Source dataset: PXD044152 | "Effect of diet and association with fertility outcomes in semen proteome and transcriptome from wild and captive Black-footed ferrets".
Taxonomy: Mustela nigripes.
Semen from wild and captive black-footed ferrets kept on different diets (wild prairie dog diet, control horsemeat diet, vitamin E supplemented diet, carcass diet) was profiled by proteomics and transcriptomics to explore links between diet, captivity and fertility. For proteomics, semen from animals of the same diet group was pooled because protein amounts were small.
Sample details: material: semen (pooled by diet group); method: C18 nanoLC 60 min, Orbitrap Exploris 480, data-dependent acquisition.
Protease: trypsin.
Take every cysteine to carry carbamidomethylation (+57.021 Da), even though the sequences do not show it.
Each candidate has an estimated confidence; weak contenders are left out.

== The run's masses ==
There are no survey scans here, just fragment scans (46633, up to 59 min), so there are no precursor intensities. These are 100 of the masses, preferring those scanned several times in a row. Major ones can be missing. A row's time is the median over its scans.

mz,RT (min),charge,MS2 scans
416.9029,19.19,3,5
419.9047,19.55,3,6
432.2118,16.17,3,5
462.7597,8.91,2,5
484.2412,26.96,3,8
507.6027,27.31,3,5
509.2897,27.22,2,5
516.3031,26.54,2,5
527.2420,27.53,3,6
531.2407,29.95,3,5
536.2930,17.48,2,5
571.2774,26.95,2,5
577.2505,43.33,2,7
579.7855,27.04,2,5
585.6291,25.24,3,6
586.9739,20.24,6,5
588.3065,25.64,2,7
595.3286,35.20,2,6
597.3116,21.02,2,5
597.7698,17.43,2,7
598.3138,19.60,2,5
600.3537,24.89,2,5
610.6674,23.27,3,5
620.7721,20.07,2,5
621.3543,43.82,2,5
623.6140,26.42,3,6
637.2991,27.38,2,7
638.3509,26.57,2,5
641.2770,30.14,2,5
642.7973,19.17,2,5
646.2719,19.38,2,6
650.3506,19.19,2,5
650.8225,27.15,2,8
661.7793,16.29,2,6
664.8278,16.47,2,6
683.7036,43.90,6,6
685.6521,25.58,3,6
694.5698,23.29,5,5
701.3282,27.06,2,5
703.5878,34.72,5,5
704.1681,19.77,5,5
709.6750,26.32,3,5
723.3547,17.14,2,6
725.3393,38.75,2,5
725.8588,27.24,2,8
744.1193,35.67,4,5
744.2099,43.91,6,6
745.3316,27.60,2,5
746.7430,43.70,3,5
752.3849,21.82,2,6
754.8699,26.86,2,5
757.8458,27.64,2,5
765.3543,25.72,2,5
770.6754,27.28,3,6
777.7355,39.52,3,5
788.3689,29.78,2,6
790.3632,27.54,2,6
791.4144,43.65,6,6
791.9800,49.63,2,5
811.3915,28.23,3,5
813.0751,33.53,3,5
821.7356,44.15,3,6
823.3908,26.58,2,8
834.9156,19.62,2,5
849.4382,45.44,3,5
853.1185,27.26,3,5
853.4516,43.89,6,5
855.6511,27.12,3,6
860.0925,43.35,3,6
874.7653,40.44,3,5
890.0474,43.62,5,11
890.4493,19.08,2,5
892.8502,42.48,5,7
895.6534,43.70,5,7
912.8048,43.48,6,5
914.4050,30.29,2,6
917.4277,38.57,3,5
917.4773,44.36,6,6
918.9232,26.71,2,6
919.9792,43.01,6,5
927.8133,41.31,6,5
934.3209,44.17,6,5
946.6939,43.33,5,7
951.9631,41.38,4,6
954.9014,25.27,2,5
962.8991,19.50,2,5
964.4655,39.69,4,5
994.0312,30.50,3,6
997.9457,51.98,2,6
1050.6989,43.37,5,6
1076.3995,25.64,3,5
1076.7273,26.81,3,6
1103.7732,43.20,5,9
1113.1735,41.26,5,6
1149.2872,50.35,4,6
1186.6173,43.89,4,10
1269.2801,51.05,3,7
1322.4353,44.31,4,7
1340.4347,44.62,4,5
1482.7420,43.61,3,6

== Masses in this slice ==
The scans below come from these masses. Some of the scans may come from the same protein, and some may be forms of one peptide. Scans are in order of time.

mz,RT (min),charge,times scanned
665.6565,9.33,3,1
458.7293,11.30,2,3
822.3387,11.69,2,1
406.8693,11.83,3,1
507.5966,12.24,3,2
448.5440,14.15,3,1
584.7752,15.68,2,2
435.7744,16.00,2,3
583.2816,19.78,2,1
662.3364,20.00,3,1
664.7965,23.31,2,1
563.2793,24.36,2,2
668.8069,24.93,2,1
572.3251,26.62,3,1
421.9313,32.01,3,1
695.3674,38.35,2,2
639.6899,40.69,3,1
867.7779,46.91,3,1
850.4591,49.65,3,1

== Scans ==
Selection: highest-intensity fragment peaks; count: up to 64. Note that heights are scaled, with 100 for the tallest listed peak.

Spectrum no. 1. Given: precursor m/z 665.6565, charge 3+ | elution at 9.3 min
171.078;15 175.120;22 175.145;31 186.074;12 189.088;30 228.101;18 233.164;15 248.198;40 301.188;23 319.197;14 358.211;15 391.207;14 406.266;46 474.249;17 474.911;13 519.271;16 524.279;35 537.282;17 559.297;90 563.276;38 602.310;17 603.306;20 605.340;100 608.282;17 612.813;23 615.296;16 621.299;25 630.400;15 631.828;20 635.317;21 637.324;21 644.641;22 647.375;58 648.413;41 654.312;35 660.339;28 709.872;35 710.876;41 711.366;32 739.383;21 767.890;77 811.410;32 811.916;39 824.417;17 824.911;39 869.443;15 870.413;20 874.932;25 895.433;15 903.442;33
Peak assignments:
  301.188 y3+
  358.211 y4+
  615.296 y6+
  870.413 y9+
  631.828 y12++
  660.339 y13++
  709.872 y14++
  874.932 y17++
  903.442 y18++
  189.088 b2+
  171.078 b2-H2O+
  228.101 b3-H2O+
Candidate peptides: {"STGTNDVGHVRPGTPCGPGK with an M+1 precursor": "99%"}
From: a variant or close relative of Disintegrin and metalloproteinase domain-containing protein 29-like (LOC106003426, A0A8U0TBG5, Mustela putorius)

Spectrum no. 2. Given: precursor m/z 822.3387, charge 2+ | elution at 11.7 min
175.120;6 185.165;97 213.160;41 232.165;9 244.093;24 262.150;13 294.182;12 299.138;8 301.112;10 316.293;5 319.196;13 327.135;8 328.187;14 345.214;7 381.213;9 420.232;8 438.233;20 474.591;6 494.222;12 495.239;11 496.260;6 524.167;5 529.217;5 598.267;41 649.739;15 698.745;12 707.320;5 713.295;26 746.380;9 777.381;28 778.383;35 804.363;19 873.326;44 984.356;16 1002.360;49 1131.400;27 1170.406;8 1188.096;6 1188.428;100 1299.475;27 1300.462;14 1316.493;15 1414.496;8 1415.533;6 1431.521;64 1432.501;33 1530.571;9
Peak assignments:
  294.182 y2+
  381.213 y3+
  438.233 y4+
  598.267 y5+
  713.295 y6+
  873.326 y7+
  1002.360 y8+
  1131.400 y9+
  1188.428 y10+
  1316.493 y11+
  1431.521 y12+
  1530.571 y13+
  213.160 b2+
  328.187 b3+
  420.232 y4-H2O+
  984.356 y8-H2O+
  1170.406 y10-H2O+
  1299.475 y11-NH3+
  649.739 y11-H2O++
  1414.496 y12-NH3+
  185.165 a2+
  244.093 internal DQ
  301.112 internal DQG
Candidate peptides: {"IVDQGEECDCGSFK": "99%"}
From: Disintegrin and metalloproteinase domain-containing protein 29-like (LOC106003426, A0A8U0TBG5, Mustela putorius)

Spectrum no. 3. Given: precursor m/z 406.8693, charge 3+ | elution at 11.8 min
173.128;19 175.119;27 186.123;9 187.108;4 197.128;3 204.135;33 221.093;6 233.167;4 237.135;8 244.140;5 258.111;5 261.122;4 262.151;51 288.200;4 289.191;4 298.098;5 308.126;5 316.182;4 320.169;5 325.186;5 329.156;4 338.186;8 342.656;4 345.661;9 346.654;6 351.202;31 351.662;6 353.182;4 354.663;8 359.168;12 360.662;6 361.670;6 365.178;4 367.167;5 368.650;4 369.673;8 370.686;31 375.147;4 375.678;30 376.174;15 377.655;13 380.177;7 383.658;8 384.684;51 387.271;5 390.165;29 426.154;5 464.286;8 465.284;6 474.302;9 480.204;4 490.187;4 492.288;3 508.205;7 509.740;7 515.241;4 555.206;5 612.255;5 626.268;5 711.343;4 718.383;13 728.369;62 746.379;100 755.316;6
Peak assignments:
  204.135 y2+
  351.202 y3+
  464.286 y4+
  509.740 y8++
  338.186 b3+
  626.268 b5+
  755.316 b6+
  186.123 y2-H2O+
  187.108 y2-NH3+
  320.169 b3-H2O+
  480.204 b4-H2O+
  173.128 a2+
Candidate peptides: {"TVHCQEIFGK": "99%"}
From: Disintegrin and metalloproteinase domain-containing protein 29-like (LOC106003426, A0A8U0TBG5, Mustela putorius)

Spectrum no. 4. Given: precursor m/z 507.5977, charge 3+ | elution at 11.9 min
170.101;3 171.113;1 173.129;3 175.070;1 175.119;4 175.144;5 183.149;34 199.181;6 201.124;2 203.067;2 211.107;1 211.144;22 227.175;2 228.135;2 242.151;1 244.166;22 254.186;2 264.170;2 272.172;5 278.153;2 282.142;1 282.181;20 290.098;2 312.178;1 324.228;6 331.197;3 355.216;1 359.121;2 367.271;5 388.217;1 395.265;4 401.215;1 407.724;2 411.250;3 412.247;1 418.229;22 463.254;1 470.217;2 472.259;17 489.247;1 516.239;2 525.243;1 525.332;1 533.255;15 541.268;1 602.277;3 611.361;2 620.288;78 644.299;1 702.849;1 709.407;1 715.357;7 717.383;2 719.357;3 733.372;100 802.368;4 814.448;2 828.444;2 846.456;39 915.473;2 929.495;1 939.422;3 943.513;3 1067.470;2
Peak assignments:
  175.119 y1+
  272.172 y2+
  401.215 y3+
  516.239 y4+
  644.299 y5+
  802.368 y7+
  939.422 y8+
  470.217 y8++
  1067.470 y9+
  228.135 b2+
  525.243 y9-H2O++
  702.849 y12-NH3++
  211.107 b2-NH3+
Candidate peptides: {"VQLLQHSAQDEPR": "90%"}
From: Uncharacterized protein LOC101670041 (LOC101670041, A0A8U0NXF8, Mustela putorius)

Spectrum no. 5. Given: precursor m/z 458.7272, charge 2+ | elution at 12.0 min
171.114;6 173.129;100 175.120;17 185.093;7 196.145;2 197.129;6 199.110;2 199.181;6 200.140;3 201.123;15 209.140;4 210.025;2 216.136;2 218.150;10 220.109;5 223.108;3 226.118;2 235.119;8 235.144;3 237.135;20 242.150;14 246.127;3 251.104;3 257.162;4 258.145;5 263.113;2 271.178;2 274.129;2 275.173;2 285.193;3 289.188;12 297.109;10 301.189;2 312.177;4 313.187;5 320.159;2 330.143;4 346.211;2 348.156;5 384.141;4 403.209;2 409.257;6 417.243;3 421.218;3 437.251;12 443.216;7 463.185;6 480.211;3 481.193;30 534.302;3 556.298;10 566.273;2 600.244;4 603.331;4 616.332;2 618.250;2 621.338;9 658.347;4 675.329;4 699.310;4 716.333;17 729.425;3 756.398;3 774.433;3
Peak assignments:
  175.120 y1+
  312.177 y2+
  443.216 y3+
  556.298 y4+
  716.333 y5+
  201.123 b2+
  699.310 y5-NH3+
  173.129 a2+
Candidate peptides: {"SLCIMHR": "98%"}
From: Disintegrin and metalloproteinase domain-containing protein 29-like (LOC106003426, A0A8U0TBG5, Mustela putorius)

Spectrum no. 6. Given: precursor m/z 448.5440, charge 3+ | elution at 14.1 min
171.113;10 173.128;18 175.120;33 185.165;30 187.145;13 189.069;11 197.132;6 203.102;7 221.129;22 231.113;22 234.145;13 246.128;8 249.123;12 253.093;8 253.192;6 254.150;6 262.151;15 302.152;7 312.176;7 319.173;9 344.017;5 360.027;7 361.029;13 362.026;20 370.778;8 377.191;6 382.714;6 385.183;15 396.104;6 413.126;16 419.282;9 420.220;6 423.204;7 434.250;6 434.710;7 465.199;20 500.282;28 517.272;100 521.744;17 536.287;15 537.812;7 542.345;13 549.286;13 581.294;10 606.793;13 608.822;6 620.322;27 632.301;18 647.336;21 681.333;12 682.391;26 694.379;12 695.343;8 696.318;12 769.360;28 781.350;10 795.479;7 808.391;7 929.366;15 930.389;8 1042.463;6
Peak assignments:
  175.120 y1+
  262.151 y2+
  319.173 y3+
  420.220 y4+
  517.272 y5+
  632.301 y6+
  769.360 y7+
  385.183 y7++
  465.199 y8++
  1042.463 y9+
  521.744 y9++
  606.793 y11++
  189.069 b2+
  302.152 b3+
  413.126 internal CHD
Candidate peptides: {"MGLLCHDPTGSR": "99%"}
From: Uncharacterized protein LOC101670041 (LOC101670041, A0A8U0NXF8, Mustela putorius)

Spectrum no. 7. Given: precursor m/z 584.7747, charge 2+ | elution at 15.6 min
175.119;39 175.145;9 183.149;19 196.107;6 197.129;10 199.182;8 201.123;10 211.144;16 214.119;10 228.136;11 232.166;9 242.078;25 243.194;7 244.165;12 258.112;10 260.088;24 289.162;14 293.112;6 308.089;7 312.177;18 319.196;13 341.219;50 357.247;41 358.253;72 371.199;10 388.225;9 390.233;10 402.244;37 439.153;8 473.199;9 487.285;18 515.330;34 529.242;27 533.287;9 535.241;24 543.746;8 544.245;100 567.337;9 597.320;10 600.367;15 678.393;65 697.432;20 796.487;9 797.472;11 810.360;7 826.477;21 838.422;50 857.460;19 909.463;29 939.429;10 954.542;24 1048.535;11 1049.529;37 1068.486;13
Peak assignments:
  175.119 y1+
  289.162 y2+
  402.244 y3+
  515.330 y4+
  678.393 y5+
  838.422 y6+
  909.463 y7+
  260.088 b3+
  242.078 b3-H2O+
  341.219 internal IIN
Candidate peptides: {"GSDACYIINR": "99%"}
From: Disintegrin and metalloproteinase domain-containing protein 29-like (LOC106003426, A0A8U0TBG5, Mustela putorius)
Further peaks fit a co-eluting peptide: TNQEIPVNVR (2+), giving b4+ 473.199, y6+ 697.432, y7+ 826.477, y8+ 954.542

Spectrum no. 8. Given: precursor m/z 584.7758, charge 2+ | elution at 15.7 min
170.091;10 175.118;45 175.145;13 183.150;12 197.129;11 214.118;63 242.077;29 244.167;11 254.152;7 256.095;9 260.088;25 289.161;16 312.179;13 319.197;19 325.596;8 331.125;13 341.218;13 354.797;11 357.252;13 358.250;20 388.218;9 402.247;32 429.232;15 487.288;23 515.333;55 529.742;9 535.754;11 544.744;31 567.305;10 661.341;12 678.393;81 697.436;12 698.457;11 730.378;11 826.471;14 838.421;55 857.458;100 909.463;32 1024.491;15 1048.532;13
Same precursor as scan 7 and at about the same time. Recurring here: that scan's b3+, y1+, y2+, y3+, y4+, y5+, y6+ and y7+.
Peak assignments:
  175.118 y1+
  289.161 y2+
  402.247 y3+
  515.333 y4+
  678.393 y5+
  838.421 y6+
  909.463 y7+
  1024.491 y8+
  260.088 b3+
  331.125 b4+
  242.077 b3-H2O+
  341.218 internal IIN
Candidate peptides: {"GSDACYIINR": "99%"}
From: Disintegrin and metalloproteinase domain-containing protein 29-like (LOC106003426, A0A8U0TBG5, Mustela putorius)

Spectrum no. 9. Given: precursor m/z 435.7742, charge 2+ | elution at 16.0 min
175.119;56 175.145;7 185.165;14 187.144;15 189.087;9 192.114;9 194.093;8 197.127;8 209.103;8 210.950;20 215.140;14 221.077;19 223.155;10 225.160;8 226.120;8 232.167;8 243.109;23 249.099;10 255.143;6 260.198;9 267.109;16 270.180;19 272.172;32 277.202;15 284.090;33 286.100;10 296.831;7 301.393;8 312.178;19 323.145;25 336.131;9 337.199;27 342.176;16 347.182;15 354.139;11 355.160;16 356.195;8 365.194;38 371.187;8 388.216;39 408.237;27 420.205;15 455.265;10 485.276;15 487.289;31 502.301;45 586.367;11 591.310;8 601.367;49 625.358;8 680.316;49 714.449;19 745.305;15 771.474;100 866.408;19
Peak assignments:
  260.198 y2+
  502.301 y4+
  601.367 y5+
  714.449 y6+
  771.474 y7+
  270.180 b3+
  485.276 y4-NH3+
  342.176 internal VNQ
  356.195 internal NQI
  455.265 internal LVNQ
Candidate peptides: {"VGLVNQIK": "90%"}
From: Uncharacterized protein LOC101670041 (LOC101670041, A0A8U0NXF8, Mustela putorius)

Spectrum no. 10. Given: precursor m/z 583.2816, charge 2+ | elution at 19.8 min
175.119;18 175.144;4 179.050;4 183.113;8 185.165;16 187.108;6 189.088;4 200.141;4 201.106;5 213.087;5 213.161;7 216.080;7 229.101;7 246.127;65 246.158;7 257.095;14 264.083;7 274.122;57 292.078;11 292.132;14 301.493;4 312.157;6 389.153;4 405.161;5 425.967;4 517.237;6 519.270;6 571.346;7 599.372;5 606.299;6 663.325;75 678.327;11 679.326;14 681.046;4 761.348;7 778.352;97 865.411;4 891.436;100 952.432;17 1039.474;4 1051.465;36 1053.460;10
Peak assignments:
  175.119 y1+
  246.158 y2+
  519.270 y4+
  606.299 y5+
  663.325 y6+
  778.352 y7+
  891.436 y8+
  1051.465 y9+
  274.122 b2+
  517.237 y9-H2O++
  246.127 a2+
Candidate peptides: {"ICIDGSCIAR with an M+1 precursor": "99%"}
From: Disintegrin and metalloproteinase domain-containing protein 29-like (LOC106003426, A0A8U0TBG5, Mustela putorius)

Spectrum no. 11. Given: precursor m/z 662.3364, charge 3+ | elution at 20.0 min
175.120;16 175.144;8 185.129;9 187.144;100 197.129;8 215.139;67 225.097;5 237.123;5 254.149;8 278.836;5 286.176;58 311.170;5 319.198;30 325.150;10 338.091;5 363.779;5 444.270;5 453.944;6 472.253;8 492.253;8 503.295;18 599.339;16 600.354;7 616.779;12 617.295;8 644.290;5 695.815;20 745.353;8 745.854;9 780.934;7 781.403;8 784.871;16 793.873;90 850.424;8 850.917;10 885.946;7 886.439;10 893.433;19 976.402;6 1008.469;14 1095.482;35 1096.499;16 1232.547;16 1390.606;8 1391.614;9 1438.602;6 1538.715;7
Peak assignments:
  175.120 y1+
  503.295 y4+
  893.433 y8+
  1008.469 y9+
  1095.482 y10+
  1232.547 y11+
  616.779 y11++
  1390.606 y13+
  695.815 y13++
  745.353 y14++
  793.873 y15++
  850.424 y16++
  885.946 y17++
  215.139 b2+
  286.176 b3+
  784.871 y15-H2O++
  197.129 b2-H2O+
  187.144 a2+
  185.129 internal LA
  225.097 internal HS
  254.149 internal PVG
  745.854 y14++ isotope
  1391.614 y13+ isotope
Candidate peptides: {"TLALPVGTHSDSTSDTVQR": "99%"}
From: Uncharacterized protein LOC101670041 (LOC101670041, A0A8U0NXF8, Mustela putorius)

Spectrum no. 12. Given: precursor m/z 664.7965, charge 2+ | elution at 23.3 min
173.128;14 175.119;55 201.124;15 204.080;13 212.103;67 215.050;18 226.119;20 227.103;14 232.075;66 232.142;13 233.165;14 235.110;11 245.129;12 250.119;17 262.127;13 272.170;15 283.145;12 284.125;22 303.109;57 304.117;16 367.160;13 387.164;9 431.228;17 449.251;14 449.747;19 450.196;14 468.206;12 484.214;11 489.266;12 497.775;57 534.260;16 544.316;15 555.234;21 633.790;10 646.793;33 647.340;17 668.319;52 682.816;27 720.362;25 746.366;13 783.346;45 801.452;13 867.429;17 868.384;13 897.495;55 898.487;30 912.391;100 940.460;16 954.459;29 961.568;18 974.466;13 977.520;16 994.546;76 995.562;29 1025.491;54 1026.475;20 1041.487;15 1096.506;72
Peak assignments:
  175.119 y1+
  232.142 y2+
  555.234 y4+
  668.319 y5+
  783.346 y6+
  912.391 y7+
  1096.506 y9+
  232.075 b2+
  303.109 b3+
  204.080 a2+
Candidate peptides: {"ACAIEDIYCGR with an M+1 precursor": "99%"}
From: Disintegrin and metalloproteinase domain-containing protein 29-like (LOC106003426, A0A8U0TBG5, Mustela putorius)

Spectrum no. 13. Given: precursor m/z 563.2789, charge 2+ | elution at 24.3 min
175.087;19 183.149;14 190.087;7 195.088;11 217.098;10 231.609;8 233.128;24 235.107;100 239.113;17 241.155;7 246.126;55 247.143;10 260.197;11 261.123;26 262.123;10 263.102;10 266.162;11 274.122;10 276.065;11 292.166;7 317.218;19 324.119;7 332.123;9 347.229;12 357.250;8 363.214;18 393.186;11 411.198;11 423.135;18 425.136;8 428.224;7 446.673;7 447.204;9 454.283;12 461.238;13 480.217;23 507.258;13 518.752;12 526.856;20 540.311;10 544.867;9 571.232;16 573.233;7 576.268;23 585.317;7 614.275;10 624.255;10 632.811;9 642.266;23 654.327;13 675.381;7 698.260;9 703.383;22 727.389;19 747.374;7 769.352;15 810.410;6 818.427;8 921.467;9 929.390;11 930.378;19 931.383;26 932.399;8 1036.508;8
Peak assignments: -
Candidate peptides: no confident match
Several fragments fit a peptide of similar m/z: HTATCALCDFCSLK (3+), giving b2+ 239.113, y2+ 260.197, y3+ 347.229, b4+ 411.198, y4+ 507.258, b5+ 571.232, b6+ 642.266, y5+ 654.327, y6+ 769.352, y7+ 929.390

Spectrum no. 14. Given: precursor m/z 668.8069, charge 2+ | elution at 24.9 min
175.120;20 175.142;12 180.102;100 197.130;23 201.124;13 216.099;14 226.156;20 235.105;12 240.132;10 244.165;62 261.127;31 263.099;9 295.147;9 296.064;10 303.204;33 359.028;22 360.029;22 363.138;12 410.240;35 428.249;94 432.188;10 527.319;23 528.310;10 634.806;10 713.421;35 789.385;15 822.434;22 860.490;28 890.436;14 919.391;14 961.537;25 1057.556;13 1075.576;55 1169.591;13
Peak assignments: -
Candidate peptides: not identified
Several fragments fit a peptide of similar m/z: IM(+15.99)NTFSVVPSPK (2+), giving y2+ 244.165, b2+ 261.127, y4+ 428.249, y5+ 527.319, y7+ 713.421, y8+ 860.490, y9+ 961.537, y10+ 1075.576

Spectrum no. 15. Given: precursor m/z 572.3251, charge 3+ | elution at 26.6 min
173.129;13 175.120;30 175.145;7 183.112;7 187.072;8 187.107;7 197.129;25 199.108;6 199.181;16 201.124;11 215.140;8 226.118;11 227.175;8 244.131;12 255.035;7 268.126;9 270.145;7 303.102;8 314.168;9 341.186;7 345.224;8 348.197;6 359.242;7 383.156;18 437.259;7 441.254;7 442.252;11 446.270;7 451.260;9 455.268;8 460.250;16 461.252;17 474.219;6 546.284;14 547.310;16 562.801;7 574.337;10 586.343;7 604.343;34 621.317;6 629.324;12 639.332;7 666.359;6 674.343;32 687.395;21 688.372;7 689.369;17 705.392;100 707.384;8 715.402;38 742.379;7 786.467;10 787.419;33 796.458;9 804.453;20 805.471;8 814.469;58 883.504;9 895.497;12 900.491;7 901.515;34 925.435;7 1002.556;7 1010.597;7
Peak assignments:
  175.120 y1+
  359.242 y3+
  446.270 y4+
  604.343 y6+
  705.392 y7+
  804.453 y8+
  901.515 y9+
  451.260 y9++
  715.402 b7+
  814.469 b8+
  1010.597 b10+
  688.372 y7-NH3+
  883.504 y9-H2O+
  442.252 y9-H2O++
  796.458 b8-H2O+
  173.129 internal LS-CO
  183.112 internal LS-H2O
  187.072 internal GQ(+0.98)
  197.129 internal VP
  201.124 internal LS
Candidate peptides: {"KLSISGQ(+0.98)VPVTGTSLAR": "90%"}
From: Uncharacterized protein LOC101670041 (LOC101670041, A0A8U0NXF8, Mustela putorius)

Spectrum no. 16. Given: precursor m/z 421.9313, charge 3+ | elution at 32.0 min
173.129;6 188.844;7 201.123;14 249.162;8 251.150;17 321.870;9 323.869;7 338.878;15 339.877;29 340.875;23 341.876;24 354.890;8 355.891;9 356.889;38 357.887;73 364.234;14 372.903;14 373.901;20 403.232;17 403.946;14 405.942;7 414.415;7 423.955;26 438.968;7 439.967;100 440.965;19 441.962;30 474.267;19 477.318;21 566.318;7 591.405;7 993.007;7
Peak assignments:
  403.232 y4+
  474.267 y5+
  251.150 b2+
  364.234 b3+
  477.318 b4+
Candidate peptides: {"HLLILSIAGAQK": "90%"}
From: Disintegrin and metalloproteinase domain-containing protein 29-like (LOC106003426, A0A8U0TBG5, Mustela putorius)

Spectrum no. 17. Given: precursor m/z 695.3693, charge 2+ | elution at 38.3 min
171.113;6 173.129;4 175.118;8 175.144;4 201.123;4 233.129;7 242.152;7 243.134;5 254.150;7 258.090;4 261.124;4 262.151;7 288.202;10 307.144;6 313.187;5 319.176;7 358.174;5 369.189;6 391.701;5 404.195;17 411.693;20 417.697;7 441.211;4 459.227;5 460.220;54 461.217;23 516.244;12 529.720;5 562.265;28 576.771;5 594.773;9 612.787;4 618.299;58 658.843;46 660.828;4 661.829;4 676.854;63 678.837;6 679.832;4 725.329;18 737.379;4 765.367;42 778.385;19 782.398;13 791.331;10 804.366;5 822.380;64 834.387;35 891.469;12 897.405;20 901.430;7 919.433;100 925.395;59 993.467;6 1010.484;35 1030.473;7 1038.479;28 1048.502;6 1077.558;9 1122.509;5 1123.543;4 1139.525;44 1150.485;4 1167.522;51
Peak assignments:
  175.118 y1+
  262.151 y2+
  778.385 y8+
  891.469 y9+
  1077.558 y10+
  171.113 b2+
  242.152 b3+
  313.187 b4+
Candidate peptides: {"AVAAWLGGSIMASR": "90%"}
From: Uncharacterized protein LOC101670041 (LOC101670041, A0A8U0NXF8, Mustela putorius)

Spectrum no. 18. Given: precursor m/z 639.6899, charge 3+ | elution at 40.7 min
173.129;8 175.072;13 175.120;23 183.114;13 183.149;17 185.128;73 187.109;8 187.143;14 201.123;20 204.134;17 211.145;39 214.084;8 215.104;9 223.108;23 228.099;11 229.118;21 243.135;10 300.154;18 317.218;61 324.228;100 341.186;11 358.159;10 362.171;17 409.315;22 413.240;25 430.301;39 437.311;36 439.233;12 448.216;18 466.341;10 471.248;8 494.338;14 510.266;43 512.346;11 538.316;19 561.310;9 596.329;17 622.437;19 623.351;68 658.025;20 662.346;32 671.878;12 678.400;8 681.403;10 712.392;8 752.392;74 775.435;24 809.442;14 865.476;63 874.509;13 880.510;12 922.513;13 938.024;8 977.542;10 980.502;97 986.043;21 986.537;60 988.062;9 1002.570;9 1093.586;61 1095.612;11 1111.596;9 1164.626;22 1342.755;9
Peak assignments:
  175.120 y1+
  448.216 y4+
  561.310 y5+
  662.346 y6+
  775.435 y7+
  874.509 y8+
  1002.570 y9+
  623.351 y11++
  1342.755 y12+
  671.878 y12++
  215.104 b2+
  362.171 b3+
  678.400 b12++
  187.109 a2+
Candidate peptides: {"VDFVLPDKQVITLGSER with an M+1 precursor": "99%"}
From: Uncharacterized protein LOC101670041 (LOC101670041, A0A8U0NXF8, Mustela putorius)

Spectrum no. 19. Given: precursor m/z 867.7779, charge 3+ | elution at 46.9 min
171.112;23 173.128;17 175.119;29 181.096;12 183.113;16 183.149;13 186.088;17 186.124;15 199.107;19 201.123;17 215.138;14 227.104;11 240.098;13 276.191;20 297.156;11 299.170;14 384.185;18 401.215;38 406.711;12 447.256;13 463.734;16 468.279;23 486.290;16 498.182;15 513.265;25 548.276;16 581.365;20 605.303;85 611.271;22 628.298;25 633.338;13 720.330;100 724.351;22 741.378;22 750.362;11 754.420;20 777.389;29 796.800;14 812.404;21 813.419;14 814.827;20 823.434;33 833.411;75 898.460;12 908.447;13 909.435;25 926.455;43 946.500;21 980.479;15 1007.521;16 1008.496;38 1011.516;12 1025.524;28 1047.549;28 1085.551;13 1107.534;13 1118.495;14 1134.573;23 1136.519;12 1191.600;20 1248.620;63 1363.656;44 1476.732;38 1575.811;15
Peak assignments:
  175.119 y1+
  401.215 y3+
  548.276 y4+
  605.303 y5+
  720.330 y6+
  833.411 y7+
  946.500 y8+
  1047.549 y9+
  1134.573 y10+
  1191.600 y11+
  1248.620 y12+
  1363.656 y13+
  1476.732 y14+
  1575.811 y15+
  628.298 b5+
  741.378 b6+
  812.404 b7+
  926.455 b8+
  1025.524 b9+
  384.185 y3-NH3+
  240.098 b2-NH3+
  498.182 b4-NH3+
  611.271 b5-NH3+
  724.351 b6-NH3+
  908.447 b8-H2O+
  909.435 b8-NH3+
  1007.521 b9-H2O+
  1008.496 b9-NH3+
  898.460 a8+
  186.088 internal AN
  199.107 internal PE-CO
  215.138 internal TL
  227.104 internal PE
  299.170 internal LAN
Candidate peptides: {"QQEELLANVVLDGGSTLIN(+0.98)GFPER with an M+1 precursor": "90%"}
From: Uncharacterized protein LOC101670041 (LOC101670041, A0A8U0NXF8, Mustela putorius)

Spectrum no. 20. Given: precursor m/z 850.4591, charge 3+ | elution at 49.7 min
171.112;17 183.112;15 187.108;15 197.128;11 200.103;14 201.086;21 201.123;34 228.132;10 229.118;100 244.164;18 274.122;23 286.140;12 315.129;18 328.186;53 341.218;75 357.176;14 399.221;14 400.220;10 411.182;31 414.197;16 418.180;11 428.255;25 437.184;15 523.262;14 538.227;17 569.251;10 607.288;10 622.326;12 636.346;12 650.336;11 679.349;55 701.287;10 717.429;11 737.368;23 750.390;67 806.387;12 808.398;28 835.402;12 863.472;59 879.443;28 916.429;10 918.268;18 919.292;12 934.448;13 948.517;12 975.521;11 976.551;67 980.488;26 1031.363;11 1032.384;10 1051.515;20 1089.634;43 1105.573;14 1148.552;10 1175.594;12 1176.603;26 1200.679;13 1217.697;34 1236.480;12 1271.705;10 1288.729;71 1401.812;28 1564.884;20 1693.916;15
Peak assignments:
  244.164 y2+
  341.218 y3+
  171.112 y3++
  428.255 y4+
  622.326 y6+
  679.349 y7+
  750.390 y8+
  863.472 y9+
  976.551 y10+
  1089.634 y11+
  1217.697 y12+
  1288.729 y13+
  1401.812 y14+
  1564.884 y15+
  1693.916 y16+
  229.118 b2+
  328.186 b3+
  399.221 b4+
  1148.552 b11+
  1200.679 y12-NH3+
  1271.705 y13-NH3+
  201.123 a2+
  200.103 internal AQ
  228.132 internal VAG
  286.140 internal DVA
  315.129 internal AGAD
  357.176 internal GADL
Candidate peptides: {"LDVAGADLTEYLAQLLLAGGHSPPK": "99%"}
From: Uncharacterized protein LOC101670041 (LOC101670041, A0A8U0NXF8, Mustela putorius)
Further peaks fit a co-eluting peptide: LCYVALDFEQEMATAASSSSLEK (3+), giving b2+ 274.122, b3+ 437.184, b5+ 607.288, y6+ 650.336, y7+ 737.368, y8+ 808.398, b7+ 835.402, y9+ 879.443, y10+ 980.488

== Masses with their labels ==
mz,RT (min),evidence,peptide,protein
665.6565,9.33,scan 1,STGTNDVGHVRPGTPCGPGK with an M+1 precursor,a variant or close relative of Disintegrin and metalloproteinase domain-containing protein 29-like (A0A8U0TBG5)
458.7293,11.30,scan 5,SLCIMHR,Disintegrin and metalloproteinase domain-containing protein 29-like (A0A8U0TBG5)
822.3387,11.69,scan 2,IVDQGEECDCGSFK,Disintegrin and metalloproteinase domain-containing protein 29-like (A0A8U0TBG5)
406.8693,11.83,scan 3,TVHCQEIFGK,Disintegrin and metalloproteinase domain-containing protein 29-like (A0A8U0TBG5)
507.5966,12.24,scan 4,VQLLQHSAQDEPR,Uncharacterized protein LOC101670041 (A0A8U0NXF8)
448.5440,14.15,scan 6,MGLLCHDPTGSR,Uncharacterized protein LOC101670041 (A0A8U0NXF8)
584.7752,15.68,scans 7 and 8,GSDACYIINR,Disintegrin and metalloproteinase domain-containing protein 29-like (A0A8U0TBG5)
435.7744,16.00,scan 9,VGLVNQIK,Uncharacterized protein LOC101670041 (A0A8U0NXF8)
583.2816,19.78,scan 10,ICIDGSCIAR with an M+1 precursor,Disintegrin and metalloproteinase domain-containing protein 29-like (A0A8U0TBG5)
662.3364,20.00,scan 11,TLALPVGTHSDSTSDTVQR,Uncharacterized protein LOC101670041 (A0A8U0NXF8)
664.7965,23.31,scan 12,ACAIEDIYCGR with an M+1 precursor,Disintegrin and metalloproteinase domain-containing protein 29-like (A0A8U0TBG5)
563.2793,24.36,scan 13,unlabelled,-
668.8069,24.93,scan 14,unlabelled,-
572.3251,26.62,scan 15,KLSISGQ(+0.98)VPVTGTSLAR,Uncharacterized protein LOC101670041 (A0A8U0NXF8)
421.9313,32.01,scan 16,HLLILSIAGAQK,Disintegrin and metalloproteinase domain-containing protein 29-like (A0A8U0TBG5)
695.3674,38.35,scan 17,AVAAWLGGSIMASR,Uncharacterized protein LOC101670041 (A0A8U0NXF8)
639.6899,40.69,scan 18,VDFVLPDKQVITLGSER with an M+1 precursor,Uncharacterized protein LOC101670041 (A0A8U0NXF8)
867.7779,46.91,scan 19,QQEELLANVVLDGGSTLIN(+0.98)GFPER with an M+1 precursor,Uncharacterized protein LOC101670041 (A0A8U0NXF8)
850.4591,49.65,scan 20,LDVAGADLTEYLAQLLLAGGHSPPK,Uncharacterized protein LOC101670041 (A0A8U0NXF8)

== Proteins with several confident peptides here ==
- Scans 1, 2, 3, 5, 7, 8, 10, 12 and 16: 8 peptides of Disintegrin and metalloproteinase domain-containing protein 29-like (LOC106003426, A0A8U0TBG5, Mustela putorius) or of its close relatives.
- Scans 4, 6, 9, 11, 15, 17, 18, 19 and 20: 9 peptides of Uncharacterized protein LOC101670041 (LOC101670041, A0A8U0NXF8, Mustela putorius). These scans cover residues 122-140, 439-450, 699-715, 927-939, 1060-1092, 1115-1131, 1166-1189 and 1207-1220 of its 1246 residues.